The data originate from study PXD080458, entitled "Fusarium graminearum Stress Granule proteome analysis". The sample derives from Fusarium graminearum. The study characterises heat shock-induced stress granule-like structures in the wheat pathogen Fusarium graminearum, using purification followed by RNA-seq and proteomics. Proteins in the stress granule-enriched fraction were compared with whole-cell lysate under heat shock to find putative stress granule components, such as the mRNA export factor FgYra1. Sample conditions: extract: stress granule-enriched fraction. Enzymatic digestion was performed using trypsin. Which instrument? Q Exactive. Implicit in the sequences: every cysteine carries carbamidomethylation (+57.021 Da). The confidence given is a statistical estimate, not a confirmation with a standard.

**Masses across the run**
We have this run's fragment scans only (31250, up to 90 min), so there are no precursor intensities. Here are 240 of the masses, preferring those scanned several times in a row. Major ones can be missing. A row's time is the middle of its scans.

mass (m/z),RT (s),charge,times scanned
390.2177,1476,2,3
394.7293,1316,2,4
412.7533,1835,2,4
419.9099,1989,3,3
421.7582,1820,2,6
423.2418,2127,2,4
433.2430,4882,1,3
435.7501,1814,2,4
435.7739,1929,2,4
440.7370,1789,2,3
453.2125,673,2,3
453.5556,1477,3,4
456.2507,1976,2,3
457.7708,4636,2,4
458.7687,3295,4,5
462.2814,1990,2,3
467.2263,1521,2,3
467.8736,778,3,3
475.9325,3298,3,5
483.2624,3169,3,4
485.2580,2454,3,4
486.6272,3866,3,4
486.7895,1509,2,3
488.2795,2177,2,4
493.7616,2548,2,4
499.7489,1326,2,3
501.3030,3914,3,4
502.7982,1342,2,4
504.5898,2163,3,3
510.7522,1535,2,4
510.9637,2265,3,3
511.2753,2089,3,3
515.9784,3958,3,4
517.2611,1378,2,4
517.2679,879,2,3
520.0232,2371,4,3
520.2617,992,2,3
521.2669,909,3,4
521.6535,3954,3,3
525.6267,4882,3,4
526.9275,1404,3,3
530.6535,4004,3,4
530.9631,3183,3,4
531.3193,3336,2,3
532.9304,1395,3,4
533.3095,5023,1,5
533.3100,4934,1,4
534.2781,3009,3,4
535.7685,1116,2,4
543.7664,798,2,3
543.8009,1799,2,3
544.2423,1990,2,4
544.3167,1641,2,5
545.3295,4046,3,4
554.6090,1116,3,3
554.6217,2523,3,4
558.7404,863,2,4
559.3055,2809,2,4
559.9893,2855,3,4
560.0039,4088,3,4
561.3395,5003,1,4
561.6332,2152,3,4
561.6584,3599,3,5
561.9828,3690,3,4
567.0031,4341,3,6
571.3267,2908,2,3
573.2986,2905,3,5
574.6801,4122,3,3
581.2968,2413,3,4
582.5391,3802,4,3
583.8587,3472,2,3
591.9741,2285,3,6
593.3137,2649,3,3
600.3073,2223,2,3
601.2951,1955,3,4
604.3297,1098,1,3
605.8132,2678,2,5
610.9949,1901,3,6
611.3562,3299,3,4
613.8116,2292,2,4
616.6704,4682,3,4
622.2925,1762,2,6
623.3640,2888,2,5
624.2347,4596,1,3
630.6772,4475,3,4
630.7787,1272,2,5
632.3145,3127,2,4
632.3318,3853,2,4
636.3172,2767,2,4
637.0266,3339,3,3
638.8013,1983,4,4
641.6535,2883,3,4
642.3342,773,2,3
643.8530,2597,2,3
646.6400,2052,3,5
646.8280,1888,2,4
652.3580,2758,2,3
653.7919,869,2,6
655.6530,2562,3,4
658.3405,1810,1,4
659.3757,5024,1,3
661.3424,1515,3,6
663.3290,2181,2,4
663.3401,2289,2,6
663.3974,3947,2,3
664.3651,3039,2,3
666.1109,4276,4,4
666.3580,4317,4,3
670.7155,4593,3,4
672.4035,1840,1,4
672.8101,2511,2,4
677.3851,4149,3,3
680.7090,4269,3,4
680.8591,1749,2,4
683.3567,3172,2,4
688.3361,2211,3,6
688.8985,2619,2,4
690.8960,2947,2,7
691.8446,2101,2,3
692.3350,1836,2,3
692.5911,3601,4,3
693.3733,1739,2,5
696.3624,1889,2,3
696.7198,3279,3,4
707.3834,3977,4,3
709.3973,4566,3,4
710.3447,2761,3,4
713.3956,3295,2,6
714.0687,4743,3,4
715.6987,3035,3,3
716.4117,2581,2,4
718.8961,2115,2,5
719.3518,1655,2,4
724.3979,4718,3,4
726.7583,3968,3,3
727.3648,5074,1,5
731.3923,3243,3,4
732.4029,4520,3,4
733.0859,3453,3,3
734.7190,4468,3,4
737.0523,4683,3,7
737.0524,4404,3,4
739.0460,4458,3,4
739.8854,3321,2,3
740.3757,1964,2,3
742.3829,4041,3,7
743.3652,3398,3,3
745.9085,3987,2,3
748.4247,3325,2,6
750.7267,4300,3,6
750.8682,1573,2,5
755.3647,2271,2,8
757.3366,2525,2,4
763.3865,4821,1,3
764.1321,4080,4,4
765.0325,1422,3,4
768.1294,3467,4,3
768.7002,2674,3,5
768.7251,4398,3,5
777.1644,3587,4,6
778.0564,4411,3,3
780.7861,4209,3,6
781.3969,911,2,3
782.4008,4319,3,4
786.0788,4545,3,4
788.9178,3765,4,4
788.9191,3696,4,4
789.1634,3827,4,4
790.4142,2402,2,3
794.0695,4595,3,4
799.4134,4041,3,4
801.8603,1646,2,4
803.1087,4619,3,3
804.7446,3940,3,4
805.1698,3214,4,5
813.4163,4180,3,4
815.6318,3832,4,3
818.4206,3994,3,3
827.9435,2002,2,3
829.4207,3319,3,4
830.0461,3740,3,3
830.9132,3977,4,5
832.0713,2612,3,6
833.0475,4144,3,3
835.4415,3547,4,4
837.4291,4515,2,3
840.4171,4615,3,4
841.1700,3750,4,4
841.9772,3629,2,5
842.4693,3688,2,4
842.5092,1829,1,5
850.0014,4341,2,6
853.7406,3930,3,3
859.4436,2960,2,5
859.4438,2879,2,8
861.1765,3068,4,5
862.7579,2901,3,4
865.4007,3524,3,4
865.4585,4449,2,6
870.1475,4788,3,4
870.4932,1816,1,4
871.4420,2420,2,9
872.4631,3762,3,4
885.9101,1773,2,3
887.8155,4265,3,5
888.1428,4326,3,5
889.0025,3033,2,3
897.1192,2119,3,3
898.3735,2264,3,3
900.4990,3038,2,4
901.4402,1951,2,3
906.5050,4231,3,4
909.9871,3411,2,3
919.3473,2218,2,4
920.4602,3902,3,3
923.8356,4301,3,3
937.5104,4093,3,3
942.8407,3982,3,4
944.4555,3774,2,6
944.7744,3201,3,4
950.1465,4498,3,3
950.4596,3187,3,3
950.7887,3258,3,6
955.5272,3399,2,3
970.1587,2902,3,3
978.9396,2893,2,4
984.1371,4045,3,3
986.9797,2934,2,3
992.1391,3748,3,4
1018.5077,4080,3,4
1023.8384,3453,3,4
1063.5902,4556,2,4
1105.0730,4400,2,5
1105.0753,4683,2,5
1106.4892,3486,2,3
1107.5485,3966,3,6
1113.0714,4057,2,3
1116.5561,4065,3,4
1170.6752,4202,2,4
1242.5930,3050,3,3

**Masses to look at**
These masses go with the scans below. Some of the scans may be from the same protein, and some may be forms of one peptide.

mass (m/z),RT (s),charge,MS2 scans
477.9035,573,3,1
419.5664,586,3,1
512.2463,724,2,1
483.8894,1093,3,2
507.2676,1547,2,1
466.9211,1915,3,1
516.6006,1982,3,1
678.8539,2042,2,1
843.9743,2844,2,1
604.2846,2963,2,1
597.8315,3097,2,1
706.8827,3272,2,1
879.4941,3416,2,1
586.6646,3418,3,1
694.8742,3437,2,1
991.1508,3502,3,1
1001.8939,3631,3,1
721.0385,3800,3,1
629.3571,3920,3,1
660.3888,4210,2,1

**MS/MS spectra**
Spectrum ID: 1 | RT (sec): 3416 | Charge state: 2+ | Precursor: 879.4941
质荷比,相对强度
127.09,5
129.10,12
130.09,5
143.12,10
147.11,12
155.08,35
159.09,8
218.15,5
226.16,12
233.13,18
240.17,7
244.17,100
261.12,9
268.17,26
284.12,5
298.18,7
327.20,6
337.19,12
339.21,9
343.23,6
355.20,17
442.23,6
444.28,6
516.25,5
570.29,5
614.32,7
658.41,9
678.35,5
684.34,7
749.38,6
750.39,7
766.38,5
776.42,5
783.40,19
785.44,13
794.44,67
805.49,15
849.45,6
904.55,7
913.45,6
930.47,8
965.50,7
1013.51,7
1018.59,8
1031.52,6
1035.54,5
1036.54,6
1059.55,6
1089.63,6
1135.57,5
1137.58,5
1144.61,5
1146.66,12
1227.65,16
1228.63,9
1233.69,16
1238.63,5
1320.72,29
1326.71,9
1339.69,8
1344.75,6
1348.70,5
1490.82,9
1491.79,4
Labelled peaks:
y1 147.11
y2 244.17
y3 343.23
y4 444.28
y6 658.41
y7 805.49
y8 904.55
y9 1018.59
y10 1089.63
y11 1146.66
y12 1233.69
y13 1320.72
y15 1490.82
y16^2 794.44
b3 268.17
y1-H2O 129.10
y1-NH3 130.09
y2-H2O 226.16
y16-H2O^2 785.44
a2 143.12
a3 240.17
int PG-CO 127.09
int PG 155.08
int TVP 298.18
int PGLS 355.20
int PGLSS 442.23
Top candidate: AVPGLSSGANVFTLTVPK (confidence 0.99)
Protein: Uncharacterized protein (FUG_LOCUS122139, A0A679NEQ0, Gibberella zeae)

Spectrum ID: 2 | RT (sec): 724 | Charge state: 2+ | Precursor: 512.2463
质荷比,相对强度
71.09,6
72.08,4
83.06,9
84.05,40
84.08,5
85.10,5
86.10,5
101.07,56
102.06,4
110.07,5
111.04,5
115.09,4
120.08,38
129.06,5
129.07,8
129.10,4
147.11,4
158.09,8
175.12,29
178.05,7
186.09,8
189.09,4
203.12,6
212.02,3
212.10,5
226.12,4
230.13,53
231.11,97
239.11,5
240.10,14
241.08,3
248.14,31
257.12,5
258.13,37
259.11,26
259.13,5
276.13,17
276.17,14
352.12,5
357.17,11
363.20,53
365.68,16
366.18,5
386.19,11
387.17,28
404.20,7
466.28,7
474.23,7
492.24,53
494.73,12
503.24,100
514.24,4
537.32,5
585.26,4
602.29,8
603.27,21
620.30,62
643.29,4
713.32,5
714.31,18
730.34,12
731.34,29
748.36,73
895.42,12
Labelled peaks:
y1 175.12
y2 276.17
y3 363.20
y4 492.24
y5 620.30
y6 748.36
y7 895.42
b2 276.13
b3 404.20
y1-NH3 158.09
y4-H2O 474.23
y5-H2O 602.29
y5-NH3 603.27
y6-H2O 730.34
y6-NH3 731.34
y6-H2O^2 365.68
b2-H2O 258.13
b2-NH3 259.11
b3-H2O 386.19
b3-NH3 387.17
b4-H2O 514.24
b5-H2O 643.29
a1 101.07
a2 248.14
p-H2O^2 503.24
int ST 189.09
int QQ 257.12
immonium E-H2O 84.05
immonium E 102.06
immonium F 120.08
Top candidate: QFQQESTR (confidence 0.99)
Protein: Oxidoreductase (FUG_LOCUS211536, A0A2H3HCG1, Gibberella zeae)

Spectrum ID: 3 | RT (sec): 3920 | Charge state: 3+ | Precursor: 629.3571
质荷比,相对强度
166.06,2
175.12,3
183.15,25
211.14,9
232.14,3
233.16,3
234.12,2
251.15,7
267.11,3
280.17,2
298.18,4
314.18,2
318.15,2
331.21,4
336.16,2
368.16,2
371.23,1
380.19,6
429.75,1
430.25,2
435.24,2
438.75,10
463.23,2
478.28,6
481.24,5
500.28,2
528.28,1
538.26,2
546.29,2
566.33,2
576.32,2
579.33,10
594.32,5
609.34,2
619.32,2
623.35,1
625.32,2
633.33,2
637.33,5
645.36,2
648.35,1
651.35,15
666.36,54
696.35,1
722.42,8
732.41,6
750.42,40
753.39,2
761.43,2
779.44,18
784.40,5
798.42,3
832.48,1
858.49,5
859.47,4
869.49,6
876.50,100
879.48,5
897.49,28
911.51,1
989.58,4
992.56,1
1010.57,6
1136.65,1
Labelled peaks:
y1 175.12
y2 232.14
y3 331.21
y4 478.28
y5 579.33
y6 666.36
y7 779.44
y8 876.50
y8^2 438.75
y9 989.58
y10 1136.65
b2 251.15
b3 380.19
b4 481.24
b5 594.32
b6 651.35
b7 750.42
b8 897.49
b9 1010.57
y3-NH3 314.18
y6-H2O 648.35
y7-H2O 761.43
y8-H2O 858.49
y8-NH3 859.47
y8-H2O^2 429.75
b4-H2O 463.23
b5-H2O 576.32
b7-H2O 732.41
b8-H2O 879.48
b9-H2O 992.56
b12-H2O^2 645.36
a5 566.33
a7 722.42
a8 869.49
p-H2O^3 623.35
int LP-CO 183.15
int LP 211.14
int HE 267.11
int PIS-H2O 280.17
int PIS 298.18
int STF-H2O 318.15
int STF 336.16
int HET 368.16
int TLGV 371.23
int PISTF 546.29
Top candidate: IHETLGVFLPISTFVGR (confidence 0.99)
Protein: Uncharacterized protein (FUG_LOCUS122139, A0A679NEQ0, Gibberella zeae)

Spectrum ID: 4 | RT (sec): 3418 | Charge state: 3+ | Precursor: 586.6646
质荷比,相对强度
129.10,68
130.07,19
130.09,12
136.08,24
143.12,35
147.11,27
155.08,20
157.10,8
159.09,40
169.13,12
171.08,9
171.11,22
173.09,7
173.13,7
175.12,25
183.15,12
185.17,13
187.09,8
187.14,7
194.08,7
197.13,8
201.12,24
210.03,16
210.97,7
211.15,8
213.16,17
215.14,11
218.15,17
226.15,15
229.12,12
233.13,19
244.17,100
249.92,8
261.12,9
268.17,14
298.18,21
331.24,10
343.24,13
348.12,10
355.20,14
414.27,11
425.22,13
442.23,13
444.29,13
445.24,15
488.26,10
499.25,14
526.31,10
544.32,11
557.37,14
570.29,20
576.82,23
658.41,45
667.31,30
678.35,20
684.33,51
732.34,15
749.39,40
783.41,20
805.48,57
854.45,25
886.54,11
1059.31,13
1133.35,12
The same neutral mass as scan 1, at another charge and at about the same time. Recurring here: scan 1's b3, y1, y2, y3, y4, y6 and y7.
Labelled peaks:
y1 147.11
y2 244.17
y3 343.24
y4 444.29
y5 557.37
y6 658.41
y7 805.48
b2 171.11
b3 268.17
y1-H2O 129.10
y1-NH3 130.09
y2-H2O 226.15
y8-H2O 886.54
a2 143.12
int TVP 298.18
int PGLS 355.20
int PGLSS 442.23
int PGLSSG 499.25
Top candidate: AVPGLSSGANVFTLTVPK (confidence 0.99)
Protein: Uncharacterized protein (FUG_LOCUS122139, A0A679NEQ0, Gibberella zeae)

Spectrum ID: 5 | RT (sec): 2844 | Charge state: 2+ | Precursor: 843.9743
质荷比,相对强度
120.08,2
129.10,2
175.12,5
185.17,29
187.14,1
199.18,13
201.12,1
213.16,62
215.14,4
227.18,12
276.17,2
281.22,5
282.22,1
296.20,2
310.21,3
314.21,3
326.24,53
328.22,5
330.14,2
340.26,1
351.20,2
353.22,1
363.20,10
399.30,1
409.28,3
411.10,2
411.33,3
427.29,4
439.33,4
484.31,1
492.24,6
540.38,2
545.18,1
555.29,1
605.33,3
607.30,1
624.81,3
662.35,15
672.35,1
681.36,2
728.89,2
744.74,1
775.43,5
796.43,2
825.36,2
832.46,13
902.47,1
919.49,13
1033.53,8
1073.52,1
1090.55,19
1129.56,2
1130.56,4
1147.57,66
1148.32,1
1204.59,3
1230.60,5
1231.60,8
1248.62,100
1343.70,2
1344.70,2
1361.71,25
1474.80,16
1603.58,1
Labelled peaks:
y1 175.12
y2 276.17
y3 363.20
y4 492.24
y5 605.33
y6 662.35
y7 775.43
y8 832.46
y9 919.49
y10 1033.53
y11 1090.55
y12 1147.57
y13 1248.62
y13^2 624.81
y14 1361.71
y14^2 681.36
y15 1474.80
b2 213.16
b3 326.24
b4 439.33
b5 540.38
y11-NH3 1073.52
y12-H2O 1129.56
y12-NH3 1130.56
y13-NH3 1231.60
y14-H2O 1343.70
y14-H2O^2 672.35
y15-H2O^2 728.89
a2 185.17
a4 411.33
int IT-CO 187.14
int IL-CO 199.18
int IT 215.14
int IL 227.18
int LIT-H2O 310.21
int LIT 328.22
int TGGN 330.14
int ILI 340.26
y14-H2O+i 1344.70
Top candidate: VILITGGNSGLGLESTR (confidence 0.99)
Protein: Oxidoreductase (FUG_LOCUS211536, A0A2H3HCG1, Gibberella zeae)

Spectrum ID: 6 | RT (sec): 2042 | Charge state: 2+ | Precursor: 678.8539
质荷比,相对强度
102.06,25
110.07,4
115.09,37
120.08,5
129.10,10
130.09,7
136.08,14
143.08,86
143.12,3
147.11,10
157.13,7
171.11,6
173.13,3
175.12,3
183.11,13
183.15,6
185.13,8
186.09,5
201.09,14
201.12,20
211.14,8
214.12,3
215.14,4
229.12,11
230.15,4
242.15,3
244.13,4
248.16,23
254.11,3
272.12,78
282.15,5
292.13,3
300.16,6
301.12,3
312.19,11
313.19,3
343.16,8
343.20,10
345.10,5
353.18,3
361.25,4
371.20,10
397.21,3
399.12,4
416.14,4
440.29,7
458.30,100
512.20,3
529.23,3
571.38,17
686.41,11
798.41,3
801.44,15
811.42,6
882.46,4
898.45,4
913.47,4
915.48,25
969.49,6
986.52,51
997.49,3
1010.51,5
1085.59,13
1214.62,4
Labelled peaks:
y1 147.11
y2 248.16
y3 361.25
y4 458.30
y5 571.38
y6 686.41
y7 801.44
y8 915.48
y9 986.52
y10 1085.59
b2 143.08
b3 272.12
b4 371.20
y1-H2O 129.10
y1-NH3 130.09
y2-H2O 230.15
y4-H2O 440.29
y8-NH3 898.45
y9-NH3 969.49
b3-H2O 254.11
b4-H2O 353.18
a2 115.09
a3 244.13
a4 343.20
int VA-CO 143.12
int VA 171.11
int LP-CO 183.15
int AN 186.09
int AE 201.09
int EV-CO 201.12
int LP 211.14
int LT 215.14
int EV 229.12
int AEV-H2O 282.15
int AEV 300.16
int AND 301.12
int PLT 312.19
int NDD 345.10
int ANDD 416.14
immonium E 102.06
Top candidate: AAEVANDDLPLTK (confidence 0.99)
Protein: Uncharacterized protein (FUG_LOCUS122139, A0A679NEQ0, Gibberella zeae)

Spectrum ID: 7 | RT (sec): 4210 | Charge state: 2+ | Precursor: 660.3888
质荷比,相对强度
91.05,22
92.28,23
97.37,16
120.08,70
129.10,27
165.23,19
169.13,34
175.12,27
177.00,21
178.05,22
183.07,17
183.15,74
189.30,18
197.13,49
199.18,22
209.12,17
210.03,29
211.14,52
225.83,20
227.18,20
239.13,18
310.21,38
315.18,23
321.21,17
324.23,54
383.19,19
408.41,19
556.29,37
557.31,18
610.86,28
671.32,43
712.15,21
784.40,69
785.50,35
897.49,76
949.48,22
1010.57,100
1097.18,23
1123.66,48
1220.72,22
Labelled peaks:
y1 175.12
y4 556.29
y5 671.32
y6 784.40
y7 897.49
y8 1010.57
y9 1123.66
y10 1220.72
y10^2 610.86
b2 197.13
b3 310.21
a2 169.13
int PL-CO 183.15
int LL-CO 199.18
int PL 211.14
int LL 227.18
int PLL 324.23
immonium F 120.08
Top candidate: VPLLLLDFAYR (confidence 0.99)
Protein: Transcription initiation factor TFIID subunit 9 (FUG_LOCUS258043, A0A2H3HSI6, Gibberella zeae)

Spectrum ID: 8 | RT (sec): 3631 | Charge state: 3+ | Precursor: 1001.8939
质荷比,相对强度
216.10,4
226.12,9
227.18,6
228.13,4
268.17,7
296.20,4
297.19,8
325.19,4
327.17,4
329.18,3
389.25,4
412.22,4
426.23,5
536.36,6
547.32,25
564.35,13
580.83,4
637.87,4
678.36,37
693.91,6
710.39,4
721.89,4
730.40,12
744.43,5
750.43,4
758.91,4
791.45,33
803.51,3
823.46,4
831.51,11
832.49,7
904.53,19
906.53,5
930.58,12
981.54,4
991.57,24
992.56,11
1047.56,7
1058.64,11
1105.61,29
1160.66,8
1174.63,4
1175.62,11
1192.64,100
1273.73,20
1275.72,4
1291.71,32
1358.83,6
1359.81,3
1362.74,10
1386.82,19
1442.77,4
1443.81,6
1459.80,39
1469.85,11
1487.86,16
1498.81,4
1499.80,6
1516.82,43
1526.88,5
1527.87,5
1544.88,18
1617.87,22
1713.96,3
Labelled peaks:
y3 389.25
y5 547.32
y6 678.36
y7 791.45
y8 904.53
y9 991.57
y10 1105.61
y11 1192.64
y12 1291.71
y13 1362.74
y14 1459.80
y14^2 730.40
y15 1516.82
y15^2 758.91
y16 1617.87
b2 227.18
b5 564.35
b8 831.51
b9 930.58
b10 1058.64
b12 1273.73
b13 1386.82
b13^2 693.91
b14 1487.86
b15 1544.88
b18^2 906.53
y11-H2O 1174.63
y11-NH3 1175.62
y14-NH3 1442.77
y14-NH3^2 721.89
y15-H2O 1498.81
y15-NH3 1499.80
b3-H2O 296.20
b14-H2O 1469.85
b15-H2O 1526.88
b15-NH3 1527.87
a5 536.36
a8 803.51
a13 1358.83
int TN 216.10
int GPA 226.12
int VQ 228.13
int PGI 268.17
int GPAV 325.19
int TGPA 327.17
int VQT 329.18
Top candidate: IISIHPGIVQTNLTGPAVSNSLIMGTLTR (confidence 0.99)
Protein: Oxidoreductase (FUG_LOCUS211536, A0A2H3HCG1, Gibberella zeae)

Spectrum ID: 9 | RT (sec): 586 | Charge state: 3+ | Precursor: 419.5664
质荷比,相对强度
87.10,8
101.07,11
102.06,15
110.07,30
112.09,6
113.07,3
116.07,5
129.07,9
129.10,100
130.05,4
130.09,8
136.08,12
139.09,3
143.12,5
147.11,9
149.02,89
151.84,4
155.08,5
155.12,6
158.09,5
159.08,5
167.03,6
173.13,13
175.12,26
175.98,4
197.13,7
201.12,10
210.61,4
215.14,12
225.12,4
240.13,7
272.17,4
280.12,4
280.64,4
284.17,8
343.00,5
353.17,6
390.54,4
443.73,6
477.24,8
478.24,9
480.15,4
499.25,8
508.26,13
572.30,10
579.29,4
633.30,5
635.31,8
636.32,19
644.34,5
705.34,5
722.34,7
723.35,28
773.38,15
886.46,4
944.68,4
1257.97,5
Labelled peaks: -
Top candidate: unidentified

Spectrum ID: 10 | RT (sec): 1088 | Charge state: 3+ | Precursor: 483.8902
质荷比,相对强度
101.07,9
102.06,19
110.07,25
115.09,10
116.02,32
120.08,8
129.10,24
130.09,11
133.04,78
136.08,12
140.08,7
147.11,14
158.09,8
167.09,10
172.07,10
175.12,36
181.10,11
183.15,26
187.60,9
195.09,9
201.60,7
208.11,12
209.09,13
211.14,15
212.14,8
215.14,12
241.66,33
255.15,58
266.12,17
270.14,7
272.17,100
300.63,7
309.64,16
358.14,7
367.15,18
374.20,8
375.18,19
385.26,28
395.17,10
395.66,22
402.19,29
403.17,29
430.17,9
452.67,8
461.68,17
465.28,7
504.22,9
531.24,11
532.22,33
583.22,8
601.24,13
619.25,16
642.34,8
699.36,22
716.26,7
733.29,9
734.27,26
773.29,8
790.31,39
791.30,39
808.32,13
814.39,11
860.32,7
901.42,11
Labelled peaks: -
Top candidate: no peptide assigned

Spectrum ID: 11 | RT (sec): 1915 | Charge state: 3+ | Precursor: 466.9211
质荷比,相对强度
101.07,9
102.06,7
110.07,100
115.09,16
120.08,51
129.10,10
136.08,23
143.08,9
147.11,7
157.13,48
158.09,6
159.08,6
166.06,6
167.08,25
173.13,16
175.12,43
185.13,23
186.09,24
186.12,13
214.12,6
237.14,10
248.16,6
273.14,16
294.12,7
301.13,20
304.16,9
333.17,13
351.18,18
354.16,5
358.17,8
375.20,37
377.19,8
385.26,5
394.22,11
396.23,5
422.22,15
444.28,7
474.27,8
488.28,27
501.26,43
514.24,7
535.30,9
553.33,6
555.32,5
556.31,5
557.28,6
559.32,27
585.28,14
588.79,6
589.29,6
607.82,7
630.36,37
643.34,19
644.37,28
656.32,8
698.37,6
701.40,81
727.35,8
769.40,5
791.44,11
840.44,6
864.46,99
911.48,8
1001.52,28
Labelled peaks:
y1 175.12
y2 304.16
y3 375.20
y4 488.28
y5 559.32
y6 630.36
y7 701.40
y8 864.46
y9 1001.52
y9^2 501.26
y11^2 607.82
y12^2 643.34
b2 185.13
b5 535.30
b6 698.37
b7 769.40
b8 840.44
b9 911.48
y1-NH3 158.09
y3-NH3 358.17
a2 157.13
int AA-CO 115.09
int AA 143.08
int AN 186.09
int NV-CO 186.12
int NV 214.12
int VH 237.14
int HY-CO 273.14
int HY 301.13
int NVH 351.18
int ANVH 422.22
int NVHY 514.24
immonium E 102.06
immonium H 110.07
immonium Y 136.08
Top candidate: LANVHYAAALAER (confidence 0.99)
Protein: Oxidoreductase (FUG_LOCUS211536, A0A2H3HCG1, Gibberella zeae)

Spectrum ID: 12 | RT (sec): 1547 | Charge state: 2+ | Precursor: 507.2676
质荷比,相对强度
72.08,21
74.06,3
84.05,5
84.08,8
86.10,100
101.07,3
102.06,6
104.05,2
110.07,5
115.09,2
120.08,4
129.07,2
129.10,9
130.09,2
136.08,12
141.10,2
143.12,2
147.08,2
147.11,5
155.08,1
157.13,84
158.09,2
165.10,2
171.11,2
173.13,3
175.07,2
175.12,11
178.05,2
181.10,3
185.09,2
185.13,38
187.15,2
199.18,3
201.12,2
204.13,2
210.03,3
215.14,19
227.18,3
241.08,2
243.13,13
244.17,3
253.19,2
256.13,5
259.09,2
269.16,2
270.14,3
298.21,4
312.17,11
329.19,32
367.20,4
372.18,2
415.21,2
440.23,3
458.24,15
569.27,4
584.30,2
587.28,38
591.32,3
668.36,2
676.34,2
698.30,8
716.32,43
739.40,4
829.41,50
Labelled peaks:
y1 175.12
y3 329.19
y4 458.24
y5 587.28
y6 716.32
y7 829.41
y7^2 415.21
b2 185.13
b3 298.21
y1-NH3 158.09
y3-NH3 312.17
y4-H2O 440.23
y5-H2O 569.27
a2 157.13
int PG 155.08
int IL-CO 199.18
int LE-CO 215.14
int IL 227.18
int EE-H2O 241.08
int LE 243.13
int EE 259.09
int LEE 372.18
immonium E-H2O 84.05
immonium L/I 86.10
immonium E 102.06
Top candidate: AILEEEPGR (confidence 0.99)
Protein: Uncharacterized protein (FUG_LOCUS122139, A0A679NEQ0, Gibberella zeae)

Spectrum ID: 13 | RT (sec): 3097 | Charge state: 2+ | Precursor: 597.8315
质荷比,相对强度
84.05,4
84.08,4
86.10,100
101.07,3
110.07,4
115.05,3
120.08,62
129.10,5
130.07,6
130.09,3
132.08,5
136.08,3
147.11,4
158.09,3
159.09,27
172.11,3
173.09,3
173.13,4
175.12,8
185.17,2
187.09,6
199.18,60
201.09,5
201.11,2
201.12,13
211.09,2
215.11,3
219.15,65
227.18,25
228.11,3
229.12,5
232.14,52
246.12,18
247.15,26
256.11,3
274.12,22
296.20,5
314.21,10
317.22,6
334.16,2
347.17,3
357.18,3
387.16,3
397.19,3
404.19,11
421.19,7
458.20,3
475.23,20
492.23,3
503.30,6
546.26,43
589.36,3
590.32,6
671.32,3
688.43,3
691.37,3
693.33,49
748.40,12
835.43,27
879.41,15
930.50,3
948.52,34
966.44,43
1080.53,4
Labelled peaks:
y1 147.11
y3 317.22
y4 503.30
y5 590.32
y6 691.37
y7 748.40
y8 835.43
y9 948.52
b2 247.15
y1-H2O 129.10
y1-NH3 130.09
y9-H2O 930.50
a2 219.15
int LS-CO 173.13
int LS 201.12
int SW-CO 246.12
int SW-H2O 256.11
int SW 274.12
immonium K-NH3 84.08
immonium L/I 86.10
immonium F 120.08
immonium W 159.09
Top candidate: FVLSGTSWGLK (confidence 0.99)
Protein: Transcription initiation factor TFIID subunit 9 (FUG_LOCUS258043, A0A2H3HSI6, Gibberella zeae)
Likely interfering peptide: LLSWFAAGDGR, 2+, precursor 596.81. Ions: y1 175.12, b2 227.18, y2 232.14, b3 314.21, y3 347.17, y4 404.19, y5 475.23, y6 546.26, y7 693.33, y8 879.41, y9 966.44

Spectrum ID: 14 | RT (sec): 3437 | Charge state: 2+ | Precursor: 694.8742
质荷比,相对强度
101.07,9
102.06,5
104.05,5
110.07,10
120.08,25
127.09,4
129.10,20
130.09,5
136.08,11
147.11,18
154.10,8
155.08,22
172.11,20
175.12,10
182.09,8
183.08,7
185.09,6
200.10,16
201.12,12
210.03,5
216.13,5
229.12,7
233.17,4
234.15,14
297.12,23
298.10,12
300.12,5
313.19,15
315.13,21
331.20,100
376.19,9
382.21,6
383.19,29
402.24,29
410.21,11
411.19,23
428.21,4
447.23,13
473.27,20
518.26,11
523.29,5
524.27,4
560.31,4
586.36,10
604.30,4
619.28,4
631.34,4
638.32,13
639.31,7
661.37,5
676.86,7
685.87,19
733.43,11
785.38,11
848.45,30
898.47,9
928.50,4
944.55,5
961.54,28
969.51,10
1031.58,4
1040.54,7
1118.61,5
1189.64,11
Labelled peaks:
y1 147.11
y2 234.15
y3 331.20
y4 402.24
y5 473.27
y6 586.36
y7 733.43
y8 848.45
y9 961.54
y11 1189.64
b2 200.10
b3 315.13
b4 428.21
y1-H2O 129.10
y1-NH3 130.09
y2-H2O 216.13
y3-H2O 313.19
b2-H2O 182.09
b2-NH3 183.08
b3-H2O 297.12
b3-NH3 298.10
b4-H2O 410.21
b4-NH3 411.19
b5-H2O 523.29
b5-NH3 524.27
b6-H2O 638.32
b6-NH3 639.31
b7-H2O 785.38
b8-H2O 898.47
b9-H2O 969.51
b10-H2O 1040.54
a1 101.07
a2 172.11
p-H2O^2 685.87
int PS 185.09
int DI-CO 201.12
int DI 229.12
int IDF 376.19
int DFLA 447.23
immonium F 120.08
Top candidate: QADIIDFLAAPSK (confidence 0.99)
Protein: Uncharacterized protein (FUG_LOCUS122139, A0A679NEQ0, Gibberella zeae)

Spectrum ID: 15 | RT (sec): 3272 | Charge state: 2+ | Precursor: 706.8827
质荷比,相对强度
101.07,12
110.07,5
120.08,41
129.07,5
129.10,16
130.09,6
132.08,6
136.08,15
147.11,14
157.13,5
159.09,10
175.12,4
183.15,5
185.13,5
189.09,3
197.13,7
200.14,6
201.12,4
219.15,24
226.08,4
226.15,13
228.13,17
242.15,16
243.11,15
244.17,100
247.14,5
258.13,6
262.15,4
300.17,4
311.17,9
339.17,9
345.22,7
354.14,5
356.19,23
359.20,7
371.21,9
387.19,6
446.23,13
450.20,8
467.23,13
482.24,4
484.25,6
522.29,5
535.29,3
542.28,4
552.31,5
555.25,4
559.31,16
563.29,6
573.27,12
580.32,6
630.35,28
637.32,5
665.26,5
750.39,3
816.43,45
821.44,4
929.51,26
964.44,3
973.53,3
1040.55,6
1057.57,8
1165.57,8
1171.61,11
Labelled peaks:
y1 147.11
y2 244.17
y3 359.20
y4 446.23
y5 559.31
y6 630.35
y7 816.43
y8 929.51
y9 1057.57
y10 1171.61
b2 129.07
b3 242.15
b4 356.19
y1-H2O 129.10
y1-NH3 130.09
y2-H2O 226.15
y9-NH3 1040.55
b4-NH3 339.17
b5-NH3 467.23
b6-NH3 580.32
a2 101.07
int AL-CO 157.13
int AL 185.13
int LN-CO 200.14
int LS 201.12
int LN 228.13
int NQ 243.11
int WA 258.13
int LW 300.17
int LWA 371.21
int ALSD 387.19
int NQLW 542.28
immonium W 159.09
Top candidate: GALNQLWALSDPK (confidence 0.99)
Protein: Oxidoreductase (FUG_LOCUS211536, A0A2H3HCG1, Gibberella zeae)

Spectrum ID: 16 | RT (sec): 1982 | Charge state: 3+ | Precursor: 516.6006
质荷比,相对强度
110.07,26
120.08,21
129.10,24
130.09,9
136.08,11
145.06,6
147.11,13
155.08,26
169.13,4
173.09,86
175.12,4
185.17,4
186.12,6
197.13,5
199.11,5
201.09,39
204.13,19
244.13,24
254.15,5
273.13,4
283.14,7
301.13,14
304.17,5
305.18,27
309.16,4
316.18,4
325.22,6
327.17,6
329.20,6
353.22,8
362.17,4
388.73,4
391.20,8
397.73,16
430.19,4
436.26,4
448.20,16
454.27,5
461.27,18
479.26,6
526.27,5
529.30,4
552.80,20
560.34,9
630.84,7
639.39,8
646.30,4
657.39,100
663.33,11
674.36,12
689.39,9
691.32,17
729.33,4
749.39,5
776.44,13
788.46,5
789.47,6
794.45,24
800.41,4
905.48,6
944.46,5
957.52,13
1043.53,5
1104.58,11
Labelled peaks:
y1 147.11
y2 204.13
y3 305.18
y5 461.27
y6 560.34
y7 657.39
y7^2 329.20
y8 794.45
y8^2 397.73
y9 957.52
y9^2 479.26
y10 1104.58
y10^2 552.80
y12^2 630.84
y13^2 674.36
b2 201.09
y1-H2O 129.10
y1-NH3 130.09
y2-H2O 186.12
y7-H2O 639.39
y8-H2O 776.44
y8-H2O^2 388.73
a2 173.09
int SG 145.06
int PV-CO 169.13
int PV 197.13
int SGV 244.13
int PVG 254.15
int YH-CO 273.13
int YH 301.13
int GVF 304.17
int PVGV 353.22
int SGVF 391.20
int FYH 448.20
int PVGVT 454.27
immonium H 110.07
immonium F 120.08
immonium Y 136.08
Top candidate: AESGVFYHPVGVTGK (confidence 0.99)
Protein: Oxidoreductase (FUG_LOCUS211536, A0A2H3HCG1, Gibberella zeae)

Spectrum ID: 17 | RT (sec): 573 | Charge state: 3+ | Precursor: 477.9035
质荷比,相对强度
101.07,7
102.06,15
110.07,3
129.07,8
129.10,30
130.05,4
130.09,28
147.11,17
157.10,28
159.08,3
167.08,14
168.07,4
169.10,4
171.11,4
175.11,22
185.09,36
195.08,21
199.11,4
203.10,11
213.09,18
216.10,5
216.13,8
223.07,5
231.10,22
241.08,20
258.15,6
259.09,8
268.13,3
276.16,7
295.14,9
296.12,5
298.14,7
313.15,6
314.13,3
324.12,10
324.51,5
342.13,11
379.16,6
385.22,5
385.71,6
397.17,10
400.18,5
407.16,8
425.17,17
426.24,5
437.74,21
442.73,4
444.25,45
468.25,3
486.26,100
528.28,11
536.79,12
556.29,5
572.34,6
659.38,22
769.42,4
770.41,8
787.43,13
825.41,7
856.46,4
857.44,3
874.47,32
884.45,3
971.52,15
Labelled peaks:
y1 147.11
y2 276.16
y4 444.25
y5 572.34
y6 659.38
y7 787.43
y8 874.47
y8^2 437.74
y9 971.52
y9^2 486.26
y10^2 536.79
b2 259.09
y1-H2O 129.10
y1-NH3 130.09
y2-H2O 258.15
y4-H2O 426.24
y7-H2O 769.42
y7-NH3 770.41
y7-H2O^2 385.22
y7-NH3^2 385.71
y8-H2O 856.46
y8-NH3 857.44
b2-H2O 241.08
b3-H2O 342.13
a1 102.06
a2 231.10
int PS-CO 157.10
int PS-H2O 167.08
int PA 169.10
int TP-CO 171.11
int TT-CO 175.11
int PS 185.09
int TP 199.11
int TT 203.10
int SQ 216.10
int SK 216.13
int PSQ-H2O 295.14
int PAE 298.14
int PSQ 313.15
int PSQS 400.18
int PSQSK 528.28
immonium Q 101.07
Top candidate: EETTPSQSKPAEK (confidence 0.99)
Protein: Uncharacterized protein (FUG_LOCUS122139, A0A679NEQ0, Gibberella zeae)

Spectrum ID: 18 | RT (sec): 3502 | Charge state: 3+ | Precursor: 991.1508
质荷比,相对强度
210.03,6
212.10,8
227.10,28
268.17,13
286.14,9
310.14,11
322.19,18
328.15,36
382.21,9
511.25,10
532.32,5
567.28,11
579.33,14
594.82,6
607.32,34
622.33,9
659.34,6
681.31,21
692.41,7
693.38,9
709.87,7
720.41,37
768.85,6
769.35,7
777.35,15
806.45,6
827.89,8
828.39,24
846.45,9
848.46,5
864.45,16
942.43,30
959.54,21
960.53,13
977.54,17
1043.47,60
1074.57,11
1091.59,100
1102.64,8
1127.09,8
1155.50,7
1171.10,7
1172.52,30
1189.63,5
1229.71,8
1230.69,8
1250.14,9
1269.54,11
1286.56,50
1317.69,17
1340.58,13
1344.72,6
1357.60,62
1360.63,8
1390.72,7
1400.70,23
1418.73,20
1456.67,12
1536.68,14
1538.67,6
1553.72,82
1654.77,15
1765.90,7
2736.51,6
Labelled peaks:
y2 322.19
y4 567.28
y5 681.31
y6 828.39
y7 942.43
y8 1043.47
y9 1172.52
y10 1286.56
y11 1357.60
y12 1456.67
y13 1553.72
y14 1654.77
y14^2 827.89
b3 286.14
b6 607.32
b7 720.41
b9 864.45
b10 977.54
b11 1091.59
b12^2 594.82
b13 1317.69
b13^2 659.34
b14 1418.73
b14^2 709.87
y9-NH3 1155.50
y10-NH3 1269.54
y11-NH3 1340.58
y13-NH3 1536.68
y13-NH3^2 768.85
b9-H2O 846.45
b10-H2O 959.54
b11-NH3 1074.57
b14-H2O 1400.70
a6 579.33
a7 692.41
int NP 212.10
int PE 227.10
int PVA 268.17
int PET-H2O 310.14
int PET 328.15
int PVAN 382.21
int PVANE 511.25
y13-NH3^2+i 769.35
Top candidate: GDILAHIGSINPETPVANETNFNNMFR (confidence 0.99)
Protein: Uncharacterized protein (FUG_LOCUS122139, A0A679NEQ0, Gibberella zeae)

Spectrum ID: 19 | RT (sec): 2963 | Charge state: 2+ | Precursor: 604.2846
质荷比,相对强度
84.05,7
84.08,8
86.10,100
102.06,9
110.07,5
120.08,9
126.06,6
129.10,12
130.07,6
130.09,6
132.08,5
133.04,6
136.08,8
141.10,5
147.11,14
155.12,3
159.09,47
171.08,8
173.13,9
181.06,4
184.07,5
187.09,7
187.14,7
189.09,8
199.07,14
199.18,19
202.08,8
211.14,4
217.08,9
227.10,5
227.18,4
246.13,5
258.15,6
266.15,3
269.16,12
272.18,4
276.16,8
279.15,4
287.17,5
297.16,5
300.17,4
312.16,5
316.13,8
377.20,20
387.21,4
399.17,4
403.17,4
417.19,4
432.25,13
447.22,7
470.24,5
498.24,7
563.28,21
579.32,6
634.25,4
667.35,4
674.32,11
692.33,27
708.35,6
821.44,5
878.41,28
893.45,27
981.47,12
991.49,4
Labelled peaks:
y1 147.11
y2 276.16
y3 377.20
y4 563.28
y5 692.33
y6 878.41
y7 991.49
b2 217.08
y1-H2O 129.10
y1-NH3 130.09
y2-H2O 258.15
y5-H2O 674.32
b2-H2O 199.07
b3-H2O 312.16
b4-H2O 498.24
a1 102.06
a2 189.09
int LW-CO 272.18
int LW 300.17
int WE 316.13
int SLW 387.21
immonium E-H2O 84.05
immonium K-NH3 84.08
immonium L/I 86.10
immonium W 159.09
Top candidate: ESLWEWTEK (confidence 0.99)
Protein: Oxidoreductase (FUG_LOCUS211536, A0A2H3HCG1, Gibberella zeae)

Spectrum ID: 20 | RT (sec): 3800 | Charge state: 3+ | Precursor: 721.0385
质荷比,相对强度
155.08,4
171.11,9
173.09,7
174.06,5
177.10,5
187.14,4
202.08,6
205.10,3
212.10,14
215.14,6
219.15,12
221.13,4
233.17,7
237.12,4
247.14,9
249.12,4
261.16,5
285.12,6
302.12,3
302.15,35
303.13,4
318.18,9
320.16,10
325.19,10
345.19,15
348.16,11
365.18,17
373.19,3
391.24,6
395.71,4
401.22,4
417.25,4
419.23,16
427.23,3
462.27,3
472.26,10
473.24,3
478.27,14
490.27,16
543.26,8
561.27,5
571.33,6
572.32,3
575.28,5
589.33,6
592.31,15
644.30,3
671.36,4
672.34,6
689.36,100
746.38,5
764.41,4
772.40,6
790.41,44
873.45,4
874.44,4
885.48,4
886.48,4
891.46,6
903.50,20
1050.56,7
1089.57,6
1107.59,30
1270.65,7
Labelled peaks: -
Top candidate: none found

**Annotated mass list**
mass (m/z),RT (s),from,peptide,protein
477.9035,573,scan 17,EETTPSQSKPAEK,Uncharacterized protein (A0A679NEQ0)
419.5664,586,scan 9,not assigned,-
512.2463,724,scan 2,QFQQESTR,Oxidoreductase (A0A2H3HCG1)
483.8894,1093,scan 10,not assigned,-
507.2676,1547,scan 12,AILEEEPGR,Uncharacterized protein (A0A679NEQ0)
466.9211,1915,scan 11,LANVHYAAALAER,Oxidoreductase (A0A2H3HCG1)
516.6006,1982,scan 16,AESGVFYHPVGVTGK,Oxidoreductase (A0A2H3HCG1)
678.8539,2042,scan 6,AAEVANDDLPLTK,Uncharacterized protein (A0A679NEQ0)
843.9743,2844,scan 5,VILITGGNSGLGLESTR,Oxidoreductase (A0A2H3HCG1)
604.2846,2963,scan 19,ESLWEWTEK,Oxidoreductase (A0A2H3HCG1)
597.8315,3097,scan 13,FVLSGTSWGLK,Transcription initiation factor TFIID subunit 9 (A0A2H3HSI6)
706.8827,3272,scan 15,GALNQLWALSDPK,Oxidoreductase (A0A2H3HCG1)
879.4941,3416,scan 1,AVPGLSSGANVFTLTVPK,Uncharacterized protein (A0A679NEQ0)
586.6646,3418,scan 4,AVPGLSSGANVFTLTVPK,Uncharacterized protein (A0A679NEQ0)
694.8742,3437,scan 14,QADIIDFLAAPSK,Uncharacterized protein (A0A679NEQ0)
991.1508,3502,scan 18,GDILAHIGSINPETPVANETNFNNMFR,Uncharacterized protein (A0A679NEQ0)
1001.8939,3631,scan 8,IISIHPGIVQTNLTGPAVSNSLIMGTLTR,Oxidoreductase (A0A2H3HCG1)
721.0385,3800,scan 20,not assigned,-
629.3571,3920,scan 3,IHETLGVFLPISTFVGR,Uncharacterized protein (A0A679NEQ0)
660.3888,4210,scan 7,VPLLLLDFAYR,Transcription initiation factor TFIID subunit 9 (A0A2H3HSI6)

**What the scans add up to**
- Scans 1, 3, 4, 6, 12, 14, 17 and 18: 7 peptides of Uncharacterized protein (FUG_LOCUS122139, A0A679NEQ0, Gibberella zeae). These scans cover residues 141-153, 203-229, 283-312, 361-373, 384-401 and 416-424 of its 427 residues.
- Scans 2, 5, 8, 11, 15, 16 and 19: 7 peptides of Oxidoreductase (FUG_LOCUS211536, A0A2H3HCG1, Gibberella zeae). These scans cover residues 19-35, 91-98, 193-205, 211-239, 252-279 and 291-299 of its 306 residues.
- Scans 7 and 13: 2 peptides of Transcription initiation factor TFIID subunit 9 (FUG_LOCUS258043, A0A2H3HSI6, Gibberella zeae). These scans cover residues 78-88 and 189-199 of its 256 residues.